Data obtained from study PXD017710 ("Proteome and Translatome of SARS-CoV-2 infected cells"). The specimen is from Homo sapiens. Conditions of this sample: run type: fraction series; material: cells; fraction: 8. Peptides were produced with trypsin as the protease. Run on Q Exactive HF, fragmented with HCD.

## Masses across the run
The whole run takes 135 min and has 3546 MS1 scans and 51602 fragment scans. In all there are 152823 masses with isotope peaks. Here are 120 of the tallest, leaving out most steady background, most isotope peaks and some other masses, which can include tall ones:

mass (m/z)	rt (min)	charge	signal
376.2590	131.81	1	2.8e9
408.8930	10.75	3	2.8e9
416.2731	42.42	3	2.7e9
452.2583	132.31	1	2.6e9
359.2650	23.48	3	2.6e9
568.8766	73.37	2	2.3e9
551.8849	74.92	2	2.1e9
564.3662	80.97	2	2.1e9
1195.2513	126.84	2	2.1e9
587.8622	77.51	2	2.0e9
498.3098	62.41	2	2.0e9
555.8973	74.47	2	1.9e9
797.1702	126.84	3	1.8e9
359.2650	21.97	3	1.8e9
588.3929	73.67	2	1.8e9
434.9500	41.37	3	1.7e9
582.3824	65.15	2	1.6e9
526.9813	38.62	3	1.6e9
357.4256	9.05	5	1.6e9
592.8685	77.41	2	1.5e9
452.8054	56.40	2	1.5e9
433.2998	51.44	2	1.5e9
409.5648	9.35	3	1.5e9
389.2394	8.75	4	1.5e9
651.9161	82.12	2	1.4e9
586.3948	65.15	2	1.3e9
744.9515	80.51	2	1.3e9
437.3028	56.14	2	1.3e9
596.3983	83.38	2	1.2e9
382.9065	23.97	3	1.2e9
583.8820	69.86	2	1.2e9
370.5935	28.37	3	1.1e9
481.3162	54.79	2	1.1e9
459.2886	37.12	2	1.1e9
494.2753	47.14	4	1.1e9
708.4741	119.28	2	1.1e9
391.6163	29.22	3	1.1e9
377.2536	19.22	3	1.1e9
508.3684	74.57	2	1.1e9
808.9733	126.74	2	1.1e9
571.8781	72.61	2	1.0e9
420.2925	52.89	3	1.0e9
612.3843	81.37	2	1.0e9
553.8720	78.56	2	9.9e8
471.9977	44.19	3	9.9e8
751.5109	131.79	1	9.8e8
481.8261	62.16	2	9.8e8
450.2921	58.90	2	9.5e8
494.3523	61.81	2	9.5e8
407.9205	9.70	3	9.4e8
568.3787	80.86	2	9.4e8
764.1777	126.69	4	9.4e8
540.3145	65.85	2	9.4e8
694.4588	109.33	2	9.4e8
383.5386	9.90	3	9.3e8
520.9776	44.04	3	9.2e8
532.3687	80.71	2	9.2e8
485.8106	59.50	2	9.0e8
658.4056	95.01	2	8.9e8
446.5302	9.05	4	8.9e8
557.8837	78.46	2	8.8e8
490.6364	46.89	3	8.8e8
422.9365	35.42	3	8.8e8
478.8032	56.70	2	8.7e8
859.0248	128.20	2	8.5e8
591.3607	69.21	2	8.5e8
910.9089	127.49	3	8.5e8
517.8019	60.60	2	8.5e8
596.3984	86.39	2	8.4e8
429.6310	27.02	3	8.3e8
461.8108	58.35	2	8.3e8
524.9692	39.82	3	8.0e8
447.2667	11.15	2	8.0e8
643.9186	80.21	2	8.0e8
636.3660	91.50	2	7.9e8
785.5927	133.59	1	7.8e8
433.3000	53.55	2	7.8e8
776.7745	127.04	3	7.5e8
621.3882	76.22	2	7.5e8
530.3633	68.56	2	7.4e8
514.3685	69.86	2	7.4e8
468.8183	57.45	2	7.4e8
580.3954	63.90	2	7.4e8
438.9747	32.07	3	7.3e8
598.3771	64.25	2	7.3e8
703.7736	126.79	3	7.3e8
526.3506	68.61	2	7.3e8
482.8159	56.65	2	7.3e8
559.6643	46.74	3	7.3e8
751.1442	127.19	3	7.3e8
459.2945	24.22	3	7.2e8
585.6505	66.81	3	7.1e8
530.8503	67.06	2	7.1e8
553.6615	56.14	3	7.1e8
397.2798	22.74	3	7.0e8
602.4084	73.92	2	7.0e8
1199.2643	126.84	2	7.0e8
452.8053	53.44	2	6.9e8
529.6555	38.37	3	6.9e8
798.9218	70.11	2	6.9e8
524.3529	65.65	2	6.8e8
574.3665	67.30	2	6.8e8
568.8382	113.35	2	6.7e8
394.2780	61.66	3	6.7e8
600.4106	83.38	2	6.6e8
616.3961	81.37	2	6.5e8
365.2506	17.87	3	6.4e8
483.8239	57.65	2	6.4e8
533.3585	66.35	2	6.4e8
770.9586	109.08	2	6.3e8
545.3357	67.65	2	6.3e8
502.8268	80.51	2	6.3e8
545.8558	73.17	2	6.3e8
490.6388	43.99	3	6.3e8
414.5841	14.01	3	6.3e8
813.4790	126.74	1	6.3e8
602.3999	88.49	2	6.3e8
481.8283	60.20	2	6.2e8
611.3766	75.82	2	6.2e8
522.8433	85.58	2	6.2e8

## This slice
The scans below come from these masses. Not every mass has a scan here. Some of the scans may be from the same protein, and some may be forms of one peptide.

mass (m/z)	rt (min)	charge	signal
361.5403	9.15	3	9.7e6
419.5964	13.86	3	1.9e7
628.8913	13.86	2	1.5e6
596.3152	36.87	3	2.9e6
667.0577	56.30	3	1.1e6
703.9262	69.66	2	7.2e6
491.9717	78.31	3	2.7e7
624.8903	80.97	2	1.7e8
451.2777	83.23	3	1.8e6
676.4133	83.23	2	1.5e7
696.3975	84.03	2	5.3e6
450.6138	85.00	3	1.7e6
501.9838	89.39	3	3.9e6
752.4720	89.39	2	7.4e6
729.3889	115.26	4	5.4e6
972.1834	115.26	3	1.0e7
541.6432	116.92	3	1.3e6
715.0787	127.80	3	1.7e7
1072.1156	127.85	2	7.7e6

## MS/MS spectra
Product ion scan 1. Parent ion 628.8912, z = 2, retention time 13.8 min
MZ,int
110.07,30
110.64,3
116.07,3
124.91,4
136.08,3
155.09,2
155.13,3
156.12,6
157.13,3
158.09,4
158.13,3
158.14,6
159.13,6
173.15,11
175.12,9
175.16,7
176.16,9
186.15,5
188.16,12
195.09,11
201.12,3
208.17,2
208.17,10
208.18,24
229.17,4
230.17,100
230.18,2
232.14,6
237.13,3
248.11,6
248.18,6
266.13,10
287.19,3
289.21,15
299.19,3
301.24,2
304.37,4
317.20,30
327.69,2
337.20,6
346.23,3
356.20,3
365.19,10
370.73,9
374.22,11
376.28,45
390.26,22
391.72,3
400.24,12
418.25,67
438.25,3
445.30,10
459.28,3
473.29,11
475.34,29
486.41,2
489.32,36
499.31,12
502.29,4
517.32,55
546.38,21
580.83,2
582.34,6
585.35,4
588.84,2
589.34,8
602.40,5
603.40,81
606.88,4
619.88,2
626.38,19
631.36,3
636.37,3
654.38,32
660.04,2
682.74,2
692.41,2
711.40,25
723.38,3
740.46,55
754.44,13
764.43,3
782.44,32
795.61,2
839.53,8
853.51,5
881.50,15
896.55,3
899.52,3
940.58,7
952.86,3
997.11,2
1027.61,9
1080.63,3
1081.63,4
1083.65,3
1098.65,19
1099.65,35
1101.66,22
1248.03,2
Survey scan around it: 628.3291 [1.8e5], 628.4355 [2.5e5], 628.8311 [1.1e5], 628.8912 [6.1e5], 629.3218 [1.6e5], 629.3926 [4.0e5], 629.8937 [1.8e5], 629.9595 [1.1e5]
First choice: (tmt)-STVHGAVK(tmt)
Certainty: secure, 99%
Source protein: Wolframin (WFS1, O76024)
Fragment matches: tag ion (230.17), y4 (603.40), b2 (418.25), b3 (517.32), y5 (740.46), y1 (376.28), a3 (489.32), b4 (654.38), b6 (782.44), Imm-H (110.07), b1 (317.20), y2 (475.34), b5 (711.40), a2 (390.26), y3 (546.38), a4 (626.38), a1 (289.21), b7 (881.50), a6 (754.44), b3-H2O (499.31), b2-H2O (400.24), int(HG) (195.09), int(VHGA) (365.19), int(HGA) (266.13), y5++ (370.73), y6 (839.53), y7 (940.58), a7 (853.51), b4-H2O (636.37), b5++ (356.20), b6-H2O (764.43), int(TV) (201.12), b6++ (391.72), int(VH) (237.13), prec-H2O++ (619.88), b4++ (327.69)

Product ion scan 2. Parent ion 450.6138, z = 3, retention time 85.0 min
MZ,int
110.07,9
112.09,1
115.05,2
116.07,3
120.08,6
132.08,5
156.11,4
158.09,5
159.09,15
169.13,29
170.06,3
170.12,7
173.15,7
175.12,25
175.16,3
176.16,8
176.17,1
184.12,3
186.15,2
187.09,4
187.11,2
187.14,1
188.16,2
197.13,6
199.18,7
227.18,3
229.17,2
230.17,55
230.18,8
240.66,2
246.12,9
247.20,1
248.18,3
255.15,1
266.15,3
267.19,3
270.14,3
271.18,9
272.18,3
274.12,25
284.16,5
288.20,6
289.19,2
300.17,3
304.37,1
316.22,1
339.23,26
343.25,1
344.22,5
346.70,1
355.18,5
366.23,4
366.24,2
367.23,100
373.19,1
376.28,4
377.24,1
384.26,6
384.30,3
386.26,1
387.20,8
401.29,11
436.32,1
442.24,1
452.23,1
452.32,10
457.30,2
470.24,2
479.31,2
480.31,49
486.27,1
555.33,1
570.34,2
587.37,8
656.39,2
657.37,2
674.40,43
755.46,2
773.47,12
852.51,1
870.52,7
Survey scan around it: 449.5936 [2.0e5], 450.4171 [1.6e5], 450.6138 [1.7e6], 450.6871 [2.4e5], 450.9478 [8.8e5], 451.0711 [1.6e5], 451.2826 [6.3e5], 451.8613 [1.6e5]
First choice: (tmt)-HIPVSWLIR
Certainty: secure, 99%
Source protein: N-acylethanolamine-hydrolyzing acid amidase (NAAA, Q02083)
Fragment matches: b1 (367.23), tag ion (230.17), b2 (480.31), y5 (674.40), int(PV-CO) (169.13), a1 (339.23), int(SW) (274.12), y1 (175.12), Imm-W (159.09), y6 (773.47), y3 (401.29), a2 (452.32), y2-NH3 (271.18), Imm-H (110.07), int(SW-CO) (246.12), y4 (587.37), int(SWL) (387.20), y7 (870.52), int(LI-CO) (199.18), int(PV) (197.13), y2 (288.20), y3-NH3 (384.26), int(PVS) (284.16), int(VSW-H2O) (355.18), y1-NH3 (158.09), int(WL) (300.17), int(LI) (227.18), b1++ (184.12), int(PVS-H2O) (266.15), int(WL-CO) (272.18), y5-H2O (656.39), b3++ (289.19), y6-H2O (755.46), int(PVSW) (470.24), int(VS) (187.11), y5-NH3 (657.37), y4-NH3 (570.34), b2++ (240.66), int(VSW) (373.19), Imm-R-NH3 (112.09), int(VSWL) (486.27), y7-H2O (852.51)

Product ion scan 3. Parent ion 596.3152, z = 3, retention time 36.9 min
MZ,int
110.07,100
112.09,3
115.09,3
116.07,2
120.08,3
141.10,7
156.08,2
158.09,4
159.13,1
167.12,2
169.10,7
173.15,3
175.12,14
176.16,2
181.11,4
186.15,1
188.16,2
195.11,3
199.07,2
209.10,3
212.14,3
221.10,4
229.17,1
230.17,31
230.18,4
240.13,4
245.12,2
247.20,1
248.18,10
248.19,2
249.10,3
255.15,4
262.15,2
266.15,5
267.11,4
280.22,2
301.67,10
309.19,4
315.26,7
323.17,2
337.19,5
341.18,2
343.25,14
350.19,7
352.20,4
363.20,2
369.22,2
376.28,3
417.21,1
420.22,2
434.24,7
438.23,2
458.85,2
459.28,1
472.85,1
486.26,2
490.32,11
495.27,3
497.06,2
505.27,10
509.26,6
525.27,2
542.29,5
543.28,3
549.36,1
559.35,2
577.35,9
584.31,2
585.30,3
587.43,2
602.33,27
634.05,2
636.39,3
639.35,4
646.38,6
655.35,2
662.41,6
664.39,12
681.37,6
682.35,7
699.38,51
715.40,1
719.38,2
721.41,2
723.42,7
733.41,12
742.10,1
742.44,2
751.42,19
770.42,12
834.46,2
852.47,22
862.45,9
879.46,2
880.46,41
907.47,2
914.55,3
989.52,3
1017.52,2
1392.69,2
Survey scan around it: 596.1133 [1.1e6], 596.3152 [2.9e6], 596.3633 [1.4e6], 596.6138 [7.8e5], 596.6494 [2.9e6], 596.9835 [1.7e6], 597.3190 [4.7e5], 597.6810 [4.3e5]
First choice: (tmt)-IFSSSEHAPPAATSR
Certainty: secure, 99%
Source protein: E3 ubiquitin-protein ligase RNF123 (RNF123, Q5XPI4)
Fragment matches: Imm-H (110.07), y7 (699.38), b6 (880.46), tag ion (230.17), y6 (602.33), a6 (852.47), b5 (751.42), b1 (343.25), y1 (175.12), b4 (664.39), y8 (770.42), b5-H2O (733.41), b2 (490.32), y5 (505.27), y6++ (301.67), b6-H2O (862.45), b3 (577.35), a1 (315.26), y7-NH3 (682.35), y7++ (350.19), a5 (723.42), y4 (434.24), int(AP) (169.10), int(AP-CO) (141.10), b7++ (509.26), b4-H2O (646.38), y7-H2O (681.37), int(APP) (266.15), int(APPA) (337.19), int(PAA) (240.13), int(HA-CO) (181.11), y1-NH3 (158.09), int(EH) (267.11), a4 (636.39), int(PP) (195.11), y6-NH3 (585.30), int(HA) (209.10), a7 (989.52), int(EH-H2O) (249.10), Imm-R-NH3 (112.09), Imm-F (120.08), y2 (262.15), b7 (1017.52), y2-NH3 (245.12), int(PAAT) (341.18), int(PPAAT) (438.23), y3 (363.20), b3-H2O (559.35), int(PPAATS) (525.27), y6-H2O (584.31), y9 (907.47), int(PP-CO) (167.12), a3 (549.36), y4-NH3 (417.21)

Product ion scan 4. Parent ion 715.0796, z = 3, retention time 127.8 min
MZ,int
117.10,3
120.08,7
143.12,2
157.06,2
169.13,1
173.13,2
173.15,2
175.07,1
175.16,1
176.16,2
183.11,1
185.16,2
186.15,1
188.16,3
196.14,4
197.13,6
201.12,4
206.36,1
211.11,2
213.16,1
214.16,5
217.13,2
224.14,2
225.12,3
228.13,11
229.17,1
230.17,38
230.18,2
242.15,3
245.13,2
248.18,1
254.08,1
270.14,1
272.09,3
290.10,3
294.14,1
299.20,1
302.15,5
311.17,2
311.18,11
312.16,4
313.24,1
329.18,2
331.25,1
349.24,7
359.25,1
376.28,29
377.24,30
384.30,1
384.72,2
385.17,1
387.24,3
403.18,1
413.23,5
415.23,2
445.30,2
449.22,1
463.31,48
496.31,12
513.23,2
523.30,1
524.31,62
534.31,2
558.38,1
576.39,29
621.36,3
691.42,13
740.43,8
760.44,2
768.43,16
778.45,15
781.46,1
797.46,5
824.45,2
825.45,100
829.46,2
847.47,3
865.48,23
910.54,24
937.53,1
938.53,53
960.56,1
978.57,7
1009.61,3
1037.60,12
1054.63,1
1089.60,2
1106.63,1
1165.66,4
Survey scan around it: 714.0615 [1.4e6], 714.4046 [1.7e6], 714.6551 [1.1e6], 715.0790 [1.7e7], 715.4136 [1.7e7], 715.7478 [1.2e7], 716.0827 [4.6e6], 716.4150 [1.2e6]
First choice: (tmt)-FFPFGLVQLSSDLSK(tmt)
Certainty: secure, 99%
Source protein: Sialate O-acetylesterase (SIAE, Q9HAT2)
Fragment matches: b5 (825.45), b2 (524.31), b6 (938.53), y2 (463.31), tag ion (230.17), b1 (377.24), y3 (576.39), y1 (376.28), a6 (910.54), y6 (865.48), b4 (768.43), y5 (778.45), y4 (691.42), a2 (496.31), b7 (1037.60), int(VQ) (228.13), a4 (740.43), a1 (349.24), y7 (978.57), Imm-F (120.08), int(QL-CO) (214.16), a5 (797.46), int(PFG) (302.15), int(LS) (201.12), b8 (1165.66), int(QL) (242.15), int(SSD-H2O) (272.09), b3 (621.36), int(SSD) (290.10), a7 (1009.61), y6-H2O (847.47), int(SS-H2O) (157.06), int(PFGL) (415.23), int(LV-CO) (185.16), int(FP-CO) (217.13), int(QLS-H2O) (311.17), int(LS-CO) (173.13), int(FP) (245.13), int(QLS) (329.18), y5-H2O (760.44), y8-NH3 (1089.60), y2-H2O (445.30), int(SS) (175.07), int(FPFG) (449.22), int(LS-H2O) (183.11), int(LSSD) (403.18), y3-H2O (558.38), y8 (1106.63), y1-NH3 (359.25), int(LV) (213.16), y7-H2O (960.56)

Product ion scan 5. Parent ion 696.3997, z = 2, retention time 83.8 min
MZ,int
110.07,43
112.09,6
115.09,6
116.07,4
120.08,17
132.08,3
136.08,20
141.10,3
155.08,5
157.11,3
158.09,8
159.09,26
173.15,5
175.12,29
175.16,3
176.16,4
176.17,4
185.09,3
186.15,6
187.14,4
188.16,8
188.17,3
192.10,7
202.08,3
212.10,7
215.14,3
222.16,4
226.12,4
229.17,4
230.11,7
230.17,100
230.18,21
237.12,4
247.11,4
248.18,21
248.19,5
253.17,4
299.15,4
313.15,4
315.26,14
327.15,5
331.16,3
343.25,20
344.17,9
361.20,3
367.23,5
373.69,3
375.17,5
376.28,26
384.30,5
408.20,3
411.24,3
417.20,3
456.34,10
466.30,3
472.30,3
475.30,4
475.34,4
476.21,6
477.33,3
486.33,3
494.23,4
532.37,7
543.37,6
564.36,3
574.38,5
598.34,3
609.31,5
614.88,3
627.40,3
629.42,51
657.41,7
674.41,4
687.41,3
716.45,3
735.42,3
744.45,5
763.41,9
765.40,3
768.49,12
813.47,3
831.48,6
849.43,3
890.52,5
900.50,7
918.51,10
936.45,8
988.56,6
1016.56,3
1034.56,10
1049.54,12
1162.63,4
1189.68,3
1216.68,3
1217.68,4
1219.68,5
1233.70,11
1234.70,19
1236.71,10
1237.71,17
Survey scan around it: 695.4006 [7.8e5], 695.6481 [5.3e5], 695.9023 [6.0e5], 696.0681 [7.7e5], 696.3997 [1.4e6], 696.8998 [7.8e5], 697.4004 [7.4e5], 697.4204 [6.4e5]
First choice: (tmt)-LLSNSSSLWR
Certainty: secure, 99%
Source protein: Threonine--tRNA ligase, mitochondrial (TARS2, Q9BW92)
Fragment matches: tag ion (230.17), a4 (629.42), y1 (175.12), Imm-W (159.09), b1 (343.25), a1 (315.26), y9 (1049.54), b7 (918.51), b2 (456.34), y2-NH3 (344.17), y8 (936.45), y1-NH3 (158.09), b4 (657.41), b7-H2O (900.50), b6 (831.48), Imm-R-NH3 (112.09), b3 (543.37), b5 (744.45), a7 (890.52), b9 (1217.68), b6-H2O (813.47), a5 (716.45), y1-H2O (157.11), y2 (361.20), y7 (849.43), a9 (1189.68)

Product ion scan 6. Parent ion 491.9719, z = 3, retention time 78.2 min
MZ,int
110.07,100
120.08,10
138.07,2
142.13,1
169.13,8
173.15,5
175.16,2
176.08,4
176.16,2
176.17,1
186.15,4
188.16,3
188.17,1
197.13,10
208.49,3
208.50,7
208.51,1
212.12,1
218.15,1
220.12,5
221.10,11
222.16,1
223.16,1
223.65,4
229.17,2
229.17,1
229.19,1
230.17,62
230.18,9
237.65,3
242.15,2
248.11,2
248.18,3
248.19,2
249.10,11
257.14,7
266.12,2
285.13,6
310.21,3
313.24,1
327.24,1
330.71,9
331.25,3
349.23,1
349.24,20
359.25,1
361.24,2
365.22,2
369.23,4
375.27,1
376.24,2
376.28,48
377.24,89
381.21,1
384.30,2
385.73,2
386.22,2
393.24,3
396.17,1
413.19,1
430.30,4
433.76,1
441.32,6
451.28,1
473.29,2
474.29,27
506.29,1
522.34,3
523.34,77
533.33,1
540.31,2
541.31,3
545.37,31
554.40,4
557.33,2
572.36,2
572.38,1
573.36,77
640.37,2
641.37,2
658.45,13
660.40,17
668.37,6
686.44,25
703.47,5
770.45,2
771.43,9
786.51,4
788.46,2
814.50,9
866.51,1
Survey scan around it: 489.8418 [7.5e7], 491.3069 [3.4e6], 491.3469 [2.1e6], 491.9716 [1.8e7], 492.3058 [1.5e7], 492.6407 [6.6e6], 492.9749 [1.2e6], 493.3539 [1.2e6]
First choice: (tmt)-FPVIQHFK(tmt)
Certainty: secure, 99%
Source protein: Serine/threonine-protein phosphatase 2A activator (PTPA, Q15257)
Fragment matches: Imm-H (110.07), b1 (377.24), b3 (573.36), y2 (523.34), tag ion (230.17), y1 (376.28), a3 (545.37), b2 (474.29), b4 (686.44), a1 (349.24), y3 (660.40), a4 (658.45), int(PV) (197.13), Imm-F (120.08), b5 (814.50), y4-NH3 (771.43), y3++ (330.71), int(PV-CO) (169.13), int(HF-CO) (257.14), int(HF) (285.13), a5 (786.51), int(PVI) (310.21), int(QH) (266.12), y4 (788.46), y4-NH3++ (386.22), y4-H2O (770.45), int(IQ) (242.15), int(QHF) (413.19), y1-NH3 (359.25), y5++ (451.28)

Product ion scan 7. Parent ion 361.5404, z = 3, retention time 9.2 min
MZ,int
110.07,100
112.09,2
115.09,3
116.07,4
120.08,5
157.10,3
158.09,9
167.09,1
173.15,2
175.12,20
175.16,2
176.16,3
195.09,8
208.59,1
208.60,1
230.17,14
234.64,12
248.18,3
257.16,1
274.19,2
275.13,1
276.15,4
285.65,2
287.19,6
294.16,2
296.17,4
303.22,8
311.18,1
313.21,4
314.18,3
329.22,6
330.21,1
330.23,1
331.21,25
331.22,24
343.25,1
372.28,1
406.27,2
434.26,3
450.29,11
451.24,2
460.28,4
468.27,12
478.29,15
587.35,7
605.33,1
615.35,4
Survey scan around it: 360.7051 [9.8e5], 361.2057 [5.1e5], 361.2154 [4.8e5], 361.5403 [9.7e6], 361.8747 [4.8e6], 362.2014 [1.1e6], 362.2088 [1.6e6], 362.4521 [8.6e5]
First choice: (tmt)-TFHHGVR
Certainty: secure, 99%
Source protein: Nucleoporin Nup37 (NUP37, Q8NFH4)
Fragment matches: Imm-H (110.07), y3 (331.21), b1 (331.22), y1 (175.12), b2 (478.29), tag ion (230.17), y4 (468.27), y4++ (234.64), a2 (450.29), y1-NH3 (158.09), a1 (303.22), int(HG) (195.09), a3 (587.35), Imm-F (120.08), b2-H2O (460.28), b3 (615.35), int(GV) (157.10), y3-NH3 (314.18), y2 (274.19), int(HGV) (294.16), y4-NH3 (451.24), Imm-R-NH3 (112.09), int(HG-CO) (167.09), y5 (605.33), y2-NH3 (257.16), int(HH) (275.13)

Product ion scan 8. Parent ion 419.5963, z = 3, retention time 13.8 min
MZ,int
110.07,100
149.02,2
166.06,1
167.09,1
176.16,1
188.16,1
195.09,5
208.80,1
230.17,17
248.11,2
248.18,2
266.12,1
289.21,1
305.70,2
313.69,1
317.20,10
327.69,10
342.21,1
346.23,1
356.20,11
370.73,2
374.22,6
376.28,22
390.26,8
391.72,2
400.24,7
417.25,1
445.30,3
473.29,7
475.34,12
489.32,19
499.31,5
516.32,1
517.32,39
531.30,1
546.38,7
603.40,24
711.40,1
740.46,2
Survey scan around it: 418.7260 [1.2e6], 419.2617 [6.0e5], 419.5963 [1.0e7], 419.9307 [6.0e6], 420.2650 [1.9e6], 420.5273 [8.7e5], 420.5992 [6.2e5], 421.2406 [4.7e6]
The same neutral mass as scan 1, at another charge and at about the same time. Recurring here: that scan's b5++, b6++, y1, y2, y3, y4, y5 and y5++.
First choice: (tmt)-STVHGAVK(tmt)
Certainty: secure, 99%
Source protein: Wolframin (WFS1, O76024)
Fragment matches: Imm-H (110.07), b3 (517.32), y4 (603.40), y1 (376.28), a3 (489.32), tag ion (230.17), y2 (475.34), b5++ (356.20), b4++ (327.69), b1 (317.20), a2 (390.26), y3 (546.38), b2-H2O (400.24), b3-H2O (499.31), int(HG) (195.09), y5++ (370.73), b6++ (391.72), y5 (740.46), int(HGA) (266.12), int(HG-CO) (167.09), a1 (289.21), b5 (711.40)

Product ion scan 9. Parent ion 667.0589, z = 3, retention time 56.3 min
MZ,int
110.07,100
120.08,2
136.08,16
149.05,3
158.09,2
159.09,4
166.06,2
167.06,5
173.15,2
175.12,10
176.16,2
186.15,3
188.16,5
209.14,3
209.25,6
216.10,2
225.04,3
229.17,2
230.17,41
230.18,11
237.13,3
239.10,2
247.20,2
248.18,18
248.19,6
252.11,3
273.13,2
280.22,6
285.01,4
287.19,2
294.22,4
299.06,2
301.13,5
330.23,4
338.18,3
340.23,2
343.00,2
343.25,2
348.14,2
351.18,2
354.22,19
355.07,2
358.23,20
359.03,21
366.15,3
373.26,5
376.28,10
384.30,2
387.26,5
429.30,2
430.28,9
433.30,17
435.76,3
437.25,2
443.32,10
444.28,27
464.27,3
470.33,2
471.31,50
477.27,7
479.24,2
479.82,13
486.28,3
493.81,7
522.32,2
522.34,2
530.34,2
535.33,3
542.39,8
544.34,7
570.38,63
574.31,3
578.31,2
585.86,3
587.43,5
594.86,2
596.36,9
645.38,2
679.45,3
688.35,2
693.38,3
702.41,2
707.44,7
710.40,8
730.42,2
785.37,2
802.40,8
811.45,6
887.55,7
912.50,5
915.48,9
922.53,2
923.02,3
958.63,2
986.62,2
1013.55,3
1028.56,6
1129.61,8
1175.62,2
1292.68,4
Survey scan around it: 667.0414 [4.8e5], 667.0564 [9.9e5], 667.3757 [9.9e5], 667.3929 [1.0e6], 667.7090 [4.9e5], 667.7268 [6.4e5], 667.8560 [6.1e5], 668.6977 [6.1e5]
First choice: (tmt)-K(tmt)WNVTTTNYGK(tmt)
Certainty: secure, 99%
Source protein: E3 ubiquitin-protein ligase RNF123 (RNF123, Q5XPI4)
Fragment matches: tag ion (230.17), b3++ (444.28), y2 (433.30), Imm-Y (136.08), y1 (376.28), y3 (596.36), y4 (710.40), b5++ (544.34), b4++ (493.81), b3 (887.55), y5 (811.45), b2++ (387.26), b1 (587.43), y6 (912.50), Imm-W (159.09), b1++ (294.22), y7 (1013.55), b6-H2O++ (585.86), y4-NH3 (693.38), b5-H2O++ (535.33), b8++ (702.41), a4 (958.63), b7++ (645.38), b6++ (594.86), b4 (986.62)
Likely co-fragmented peptide: (tmt)-GAIVHYTILNNHVYR (3+), giving y1 (175.12), y2 (338.18), b2 (358.23), y3 (437.25), b3 (471.31), b4 (570.38), y4 (574.31), y5 (688.35), b5 (707.44), y6 (802.40), y7 (915.48), y8 (1028.56), y9 (1129.61), y10 (1292.68)

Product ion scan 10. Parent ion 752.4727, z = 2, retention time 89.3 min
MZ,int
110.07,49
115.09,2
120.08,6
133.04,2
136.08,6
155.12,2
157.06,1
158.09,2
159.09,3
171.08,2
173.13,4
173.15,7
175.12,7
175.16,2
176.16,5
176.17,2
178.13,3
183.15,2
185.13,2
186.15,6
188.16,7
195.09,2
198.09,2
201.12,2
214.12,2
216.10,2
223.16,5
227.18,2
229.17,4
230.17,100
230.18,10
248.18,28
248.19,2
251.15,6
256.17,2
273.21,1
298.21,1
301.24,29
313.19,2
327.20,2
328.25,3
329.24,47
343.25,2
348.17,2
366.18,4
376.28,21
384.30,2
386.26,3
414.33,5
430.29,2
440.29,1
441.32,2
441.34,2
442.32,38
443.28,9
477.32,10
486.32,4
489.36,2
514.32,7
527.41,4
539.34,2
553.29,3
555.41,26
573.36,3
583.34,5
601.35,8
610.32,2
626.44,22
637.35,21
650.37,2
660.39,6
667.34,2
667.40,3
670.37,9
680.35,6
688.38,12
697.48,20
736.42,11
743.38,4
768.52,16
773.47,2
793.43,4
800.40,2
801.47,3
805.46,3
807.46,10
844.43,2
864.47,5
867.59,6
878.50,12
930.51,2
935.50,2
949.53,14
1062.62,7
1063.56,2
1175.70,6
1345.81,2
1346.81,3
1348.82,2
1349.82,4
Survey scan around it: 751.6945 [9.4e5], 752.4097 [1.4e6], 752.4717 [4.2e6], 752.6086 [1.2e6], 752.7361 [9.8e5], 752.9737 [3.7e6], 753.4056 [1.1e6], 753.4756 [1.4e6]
First choice: (tmt)-VLLAAAVC(cam)TK(tmt)
Certainty: secure, 99%
Source protein: Coatomer subunit delta (ARCN1, P48444)
Fragment matches: tag ion (230.17), b1 (329.24), b2 (442.32), a1 (301.24), b3 (555.41), b4 (626.44), y3 (637.35), y1 (376.28), b5 (697.48), b6 (768.52), y7 (949.53), y6 (878.50), y4 (736.42), y2 (477.32), y5 (807.46), y8 (1062.62), y9 (1175.70), b7 (867.59), a2 (414.33), a3 (527.41), int(LA) (185.13), int(LAAA) (327.20), int(LAA) (256.17), int(AAAV) (313.19), int(LL) (227.18), Imm-C(cam) (133.04), int(AAA) (214.12), int(LLA) (298.21)
Likely co-fragmented peptide: (tmt)-TFSDLAAQLHVTPGSAQQR (3+), giving y1 (175.12), b4 (680.35), y7 (743.38), b5 (793.43), y8 (844.43), b6 (864.47), b7 (935.50), b8 (1063.56)

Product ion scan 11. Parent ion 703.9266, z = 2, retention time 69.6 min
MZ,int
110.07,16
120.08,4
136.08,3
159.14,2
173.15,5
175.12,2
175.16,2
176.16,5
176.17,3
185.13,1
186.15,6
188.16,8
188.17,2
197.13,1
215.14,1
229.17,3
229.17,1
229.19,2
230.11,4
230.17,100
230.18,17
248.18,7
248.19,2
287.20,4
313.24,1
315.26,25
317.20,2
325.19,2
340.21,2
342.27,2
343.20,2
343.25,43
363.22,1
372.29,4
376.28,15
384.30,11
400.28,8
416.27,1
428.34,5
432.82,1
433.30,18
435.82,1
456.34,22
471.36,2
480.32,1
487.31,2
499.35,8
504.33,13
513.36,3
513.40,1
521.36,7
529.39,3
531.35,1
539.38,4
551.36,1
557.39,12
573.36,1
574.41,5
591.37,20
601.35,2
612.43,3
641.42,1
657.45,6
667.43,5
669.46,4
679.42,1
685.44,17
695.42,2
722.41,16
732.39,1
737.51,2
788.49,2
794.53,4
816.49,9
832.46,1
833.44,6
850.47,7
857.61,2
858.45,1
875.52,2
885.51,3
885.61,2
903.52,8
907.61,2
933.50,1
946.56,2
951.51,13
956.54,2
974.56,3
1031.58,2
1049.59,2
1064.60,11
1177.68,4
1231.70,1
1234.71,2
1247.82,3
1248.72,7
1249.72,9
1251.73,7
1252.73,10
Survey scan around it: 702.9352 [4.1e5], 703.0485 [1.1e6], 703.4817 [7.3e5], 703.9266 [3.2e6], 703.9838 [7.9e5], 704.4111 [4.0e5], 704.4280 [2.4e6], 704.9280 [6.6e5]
First choice: (tmt)-LLTQMSAGK(tmt)
Certainty: secure, 99%
Source protein: Trafficking protein particle complex subunit 6B (TRAPPC6B, Q86SZ2)
Fragment matches: tag ion (230.17), b1 (343.25), a1 (315.26), b2 (456.34), y4 (591.37), y2 (433.30), b4 (685.44), y5 (722.41), y1 (376.28), y7 (951.51), y3 (504.33), b3 (557.39), y8 (1064.60), b5 (816.49), b6 (903.52), y6 (850.47), a4 (657.45), y6-NH3 (833.44), a2 (428.34), b4-H2O (667.43), b3-H2O (539.38), int(TQ) (230.11), b7 (974.56), b6-H2O (885.51), a3 (529.39), b8 (1031.58), b7-H2O (956.54), a5 (788.49), a6 (875.52), int(LTQ-H2O) (325.19), a7 (946.56), prec-NH3++ (695.42), int(LTQ) (343.20), y3-NH3 (487.31), y7-H2O (933.50), y6-H2O (832.46), int(LT-H2O) (197.13), int(LT) (215.14), y2-NH3 (416.27), y4-H2O (573.36)

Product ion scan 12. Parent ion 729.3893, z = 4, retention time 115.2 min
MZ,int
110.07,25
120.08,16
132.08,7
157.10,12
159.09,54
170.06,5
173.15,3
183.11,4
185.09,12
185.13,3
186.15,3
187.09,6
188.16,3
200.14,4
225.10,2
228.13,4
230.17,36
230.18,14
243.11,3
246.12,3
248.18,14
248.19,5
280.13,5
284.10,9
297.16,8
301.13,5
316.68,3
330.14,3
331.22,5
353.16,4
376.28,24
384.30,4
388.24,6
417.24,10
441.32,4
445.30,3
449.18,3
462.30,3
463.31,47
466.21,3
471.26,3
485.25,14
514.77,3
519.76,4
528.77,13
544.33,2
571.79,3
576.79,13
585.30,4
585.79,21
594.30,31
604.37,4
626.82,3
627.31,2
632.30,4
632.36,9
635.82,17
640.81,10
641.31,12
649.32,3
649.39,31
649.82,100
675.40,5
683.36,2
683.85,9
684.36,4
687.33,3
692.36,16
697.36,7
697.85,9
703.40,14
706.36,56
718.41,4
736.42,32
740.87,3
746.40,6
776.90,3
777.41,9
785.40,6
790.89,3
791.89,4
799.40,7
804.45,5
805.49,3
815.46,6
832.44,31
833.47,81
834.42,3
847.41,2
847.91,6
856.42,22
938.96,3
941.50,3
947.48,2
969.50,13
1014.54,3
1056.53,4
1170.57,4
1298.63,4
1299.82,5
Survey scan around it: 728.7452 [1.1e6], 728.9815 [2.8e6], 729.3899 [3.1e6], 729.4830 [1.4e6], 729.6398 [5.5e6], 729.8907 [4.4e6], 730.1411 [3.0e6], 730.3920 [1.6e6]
First choice: (tmt)-TGPFAEHSNQLWNISAVPSWSK(tmt)
Certainty: secure, 99%
Source protein: Serine/threonine-protein phosphatase 2A activator (PTPA, Q15257)
Fragment matches: b10++ (649.82), y5 (833.47), b11++ (706.36), Imm-W (159.09), y2 (463.31), tag ion (230.17), y4 (736.42), b6 (832.44), y3 (649.39), Imm-H (110.07), y1 (376.28), b13++ (856.42), b9++ (585.79), Imm-F (120.08), b5 (703.40), b7++ (485.25), b8++ (528.77), b9-H2O++ (576.79), b7 (969.50), int(PS) (185.09), int(PS-CO) (157.10), b10-NH3++ (641.31), b10-H2O++ (640.81), y5++ (417.24), b11-NH3++ (697.85), b4 (632.36), b12++ (799.40), b11-H2O++ (697.36), b13-NH3++ (847.91), y5-H2O (815.46), b2 (388.24), int(WN) (301.13), a6 (804.45), a5 (675.40), b1 (331.22), b8 (1056.53), b9 (1170.57), a4 (604.37), b10 (1298.63), b8-H2O++ (519.76), y4-H2O (718.41), int(NI-CO) (200.14), int(NI) (228.13), y2-H2O (445.30), y3-NH3++ (316.68), a7 (941.50), int(SNQ) (330.14), b12-NH3++ (790.89), int(NQ) (243.11), int(HS) (225.10), b13-H2O++ (847.41), b15-H2O++ (947.48)

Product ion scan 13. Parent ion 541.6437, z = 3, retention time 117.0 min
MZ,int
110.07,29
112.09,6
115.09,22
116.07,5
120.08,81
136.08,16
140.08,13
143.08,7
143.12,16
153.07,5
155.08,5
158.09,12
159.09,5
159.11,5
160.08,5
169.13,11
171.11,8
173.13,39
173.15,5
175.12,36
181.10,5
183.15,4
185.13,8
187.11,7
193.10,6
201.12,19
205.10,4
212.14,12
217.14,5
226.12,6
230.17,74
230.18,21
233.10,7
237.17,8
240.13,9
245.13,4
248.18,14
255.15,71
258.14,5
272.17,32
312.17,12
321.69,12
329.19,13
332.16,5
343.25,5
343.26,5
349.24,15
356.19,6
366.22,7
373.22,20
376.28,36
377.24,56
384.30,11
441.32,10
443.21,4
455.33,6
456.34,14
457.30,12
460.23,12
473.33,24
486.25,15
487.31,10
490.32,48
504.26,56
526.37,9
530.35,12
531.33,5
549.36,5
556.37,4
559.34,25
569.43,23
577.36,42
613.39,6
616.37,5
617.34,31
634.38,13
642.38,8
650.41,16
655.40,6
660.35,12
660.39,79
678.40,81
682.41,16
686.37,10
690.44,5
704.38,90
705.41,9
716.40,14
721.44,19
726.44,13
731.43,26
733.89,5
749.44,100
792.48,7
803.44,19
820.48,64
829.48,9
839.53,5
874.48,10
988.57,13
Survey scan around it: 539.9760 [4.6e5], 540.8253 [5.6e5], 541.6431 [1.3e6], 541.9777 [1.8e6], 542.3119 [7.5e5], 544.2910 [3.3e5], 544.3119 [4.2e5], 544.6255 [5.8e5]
First choice: (tmt)-FLSTAAVSLMTPR
Certainty: secure, 99%
Source protein: E3 ubiquitin-protein ligase RNF123 (RNF123, Q5XPI4)
Fragment matches: b5 (749.44), y6 (704.38), Imm-F (120.08), b4 (678.40), b4-H2O (660.39), tag ion (230.17), y2-NH3 (255.15), b6 (820.48), b1 (377.24), y4 (504.26), b2 (490.32), b3 (577.36), int(LS-CO) (173.13), y1 (175.12), y2 (272.17), y5 (617.34), b5-H2O (731.43), b3-H2O (559.34), int(AA-CO) (115.09), y3 (373.22), y7 (803.44), a5 (721.44), int(LS) (201.12), int(AV-CO) (143.12), a4 (650.41), a1 (349.24), y4-H2O (486.25), b8-H2O (988.57), y1-NH3 (158.09), y6-H2O (686.37), y8 (874.48), int(AVS-H2O) (240.13), int(AV) (171.11), int(AA) (143.08), a6 (792.48), int(MT) (233.10), int(VS) (187.11), y3-NH3 (356.19), Imm-R-NH3 (112.09), int(AVS) (258.14), a3 (549.36), int(SLM) (332.16), int(LM-CO) (217.14), int(VS-CO) (159.11), int(MT-CO) (205.10), int(LM) (245.13)

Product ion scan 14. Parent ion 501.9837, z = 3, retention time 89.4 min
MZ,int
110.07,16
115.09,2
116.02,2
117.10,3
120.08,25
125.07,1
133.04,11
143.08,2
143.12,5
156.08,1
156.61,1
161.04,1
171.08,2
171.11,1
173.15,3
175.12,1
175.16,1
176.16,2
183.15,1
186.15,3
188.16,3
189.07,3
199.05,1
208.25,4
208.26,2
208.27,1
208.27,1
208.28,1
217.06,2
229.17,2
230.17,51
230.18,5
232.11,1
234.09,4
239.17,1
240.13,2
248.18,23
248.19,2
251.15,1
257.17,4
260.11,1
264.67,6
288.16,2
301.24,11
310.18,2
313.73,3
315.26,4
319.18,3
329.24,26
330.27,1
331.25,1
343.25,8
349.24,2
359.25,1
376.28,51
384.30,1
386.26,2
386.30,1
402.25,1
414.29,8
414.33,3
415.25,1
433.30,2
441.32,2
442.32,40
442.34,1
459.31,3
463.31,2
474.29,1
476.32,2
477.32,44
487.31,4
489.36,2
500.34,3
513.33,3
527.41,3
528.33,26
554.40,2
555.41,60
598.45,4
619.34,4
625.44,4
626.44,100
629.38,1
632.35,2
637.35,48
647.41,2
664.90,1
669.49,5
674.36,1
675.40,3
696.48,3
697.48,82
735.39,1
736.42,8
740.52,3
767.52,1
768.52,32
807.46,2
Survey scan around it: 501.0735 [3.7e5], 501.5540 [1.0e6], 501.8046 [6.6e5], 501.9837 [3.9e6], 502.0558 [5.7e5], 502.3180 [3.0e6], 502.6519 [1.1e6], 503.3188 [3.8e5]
Same neutral mass as scan 10, at another charge and at about the same time. The peaks in common include that scan's b4, b5, b6, y1, y2, y3, y4 and y5.
First choice: (tmt)-VLLAAAVC(cam)TK(tmt)
Certainty: secure, 99%
Source protein: Coatomer subunit delta (ARCN1, P48444)
Fragment matches: b4 (626.44), b5 (697.48), b3 (555.41), tag ion (230.17), y1 (376.28), y3 (637.35), y2 (477.32), b2 (442.32), b6 (768.52), b1 (329.24), Imm-C(cam) (133.04), a1 (301.24), y4 (736.42), int(AV-CO) (143.12), a5 (669.49), y3-H2O (619.34), a4 (598.45), a2 (414.33), y3++ (319.18), a3 (527.41), y2-H2O (459.31), a6 (740.52), y3-H2O++ (310.18), int(AA) (143.08), int(AA-CO) (115.09), y5 (807.46), int(AV) (171.11), int(VC(cam)) (260.11), y2++ (239.17), y1-NH3 (359.25), int(VC(cam)-CO) (232.11)

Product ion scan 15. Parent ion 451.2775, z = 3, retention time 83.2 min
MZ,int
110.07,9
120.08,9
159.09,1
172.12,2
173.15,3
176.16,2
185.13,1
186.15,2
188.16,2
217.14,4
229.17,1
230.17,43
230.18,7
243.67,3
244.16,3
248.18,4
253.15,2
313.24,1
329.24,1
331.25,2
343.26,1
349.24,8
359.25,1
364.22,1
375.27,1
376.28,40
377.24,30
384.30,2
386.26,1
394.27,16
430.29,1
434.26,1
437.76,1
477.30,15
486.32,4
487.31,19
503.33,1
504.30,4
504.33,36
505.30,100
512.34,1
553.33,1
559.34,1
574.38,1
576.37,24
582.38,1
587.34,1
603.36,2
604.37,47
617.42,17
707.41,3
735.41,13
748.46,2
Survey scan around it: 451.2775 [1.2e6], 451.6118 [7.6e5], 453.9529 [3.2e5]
First choice: (tmt)-FQVMIQK(tmt)
Certainty: secure, 99%
Source protein: Trafficking protein particle complex subunit 6B (TRAPPC6B, Q86SZ2)
Fragment matches: b2 (505.30), b3 (604.37), tag ion (230.17), y1 (376.28), y2 (504.33), b1 (377.24), a3 (576.37), y2-NH3 (487.31), y3 (617.42), a2 (477.30), b4 (735.41), Imm-F (120.08), a1 (349.24), y2-H2O (486.32), y2-NH3++ (244.16), a4 (707.41), y4 (748.46), b3-NH3 (587.34), y1-NH3 (359.25)

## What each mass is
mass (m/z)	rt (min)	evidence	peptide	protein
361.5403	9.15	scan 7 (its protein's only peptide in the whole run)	(tmt)-TFHHGVR	NUP37 (rests on one peptide)
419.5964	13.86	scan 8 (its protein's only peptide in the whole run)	(tmt)-STVHGAVK(tmt)	WFS1 (rests on one peptide)
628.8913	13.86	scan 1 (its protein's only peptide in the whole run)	(tmt)-STVHGAVK(tmt)	WFS1 (rests on one peptide)
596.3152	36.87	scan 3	(tmt)-IFSSSEHAPPAATSR	RNF123
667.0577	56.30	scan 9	(tmt)-K(tmt)WNVTTTNYGK(tmt)	RNF123
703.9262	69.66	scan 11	(tmt)-LLTQMSAGK(tmt)	TRAPPC6B
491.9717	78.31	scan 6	(tmt)-FPVIQHFK(tmt)	PTPA
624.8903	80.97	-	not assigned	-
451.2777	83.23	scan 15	(tmt)-FQVMIQK(tmt)	TRAPPC6B
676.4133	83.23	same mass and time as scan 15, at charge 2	(tmt)-FQVMIQK(tmt)	TRAPPC6B
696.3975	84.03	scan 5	(tmt)-LLSNSSSLWR	TARS2
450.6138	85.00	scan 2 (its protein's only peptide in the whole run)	(tmt)-HIPVSWLIR	NAAA (rests on one peptide)
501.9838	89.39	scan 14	(tmt)-VLLAAAVC(cam)TK(tmt)	ARCN1
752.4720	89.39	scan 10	(tmt)-VLLAAAVC(cam)TK(tmt)	ARCN1
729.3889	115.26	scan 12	(tmt)-TGPFAEHSNQLWNISAVPSWSK(tmt)	PTPA
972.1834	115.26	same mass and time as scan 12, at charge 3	(tmt)-TGPFAEHSNQLWNISAVPSWSK(tmt)	PTPA
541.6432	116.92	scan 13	(tmt)-FLSTAAVSLMTPR	RNF123
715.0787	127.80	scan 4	(tmt)-FFPFGLVQLSSDLSK(tmt)	SIAE
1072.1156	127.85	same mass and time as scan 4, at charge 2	(tmt)-FFPFGLVQLSSDLSK(tmt)	SIAE

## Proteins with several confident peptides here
- Scans 3, 9 and 13: 3 peptides of E3 ubiquitin-protein ligase RNF123 (RNF123, Q5XPI4). These scans cover residues 42-56, 180-190 and 684-696 of its 1314 residues.
- Scans 6 and 12: 2 peptides of Serine/threonine-protein phosphatase 2A activator (PTPA, Q15257). These scans cover residues 300-321 and 338-345 of its 358 residues.
- Scans 11 and 15: 2 peptides of Trafficking protein particle complex subunit 6B (TRAPPC6B, Q86SZ2). These scans cover residues 101-109 and 151-157 of its 158 residues.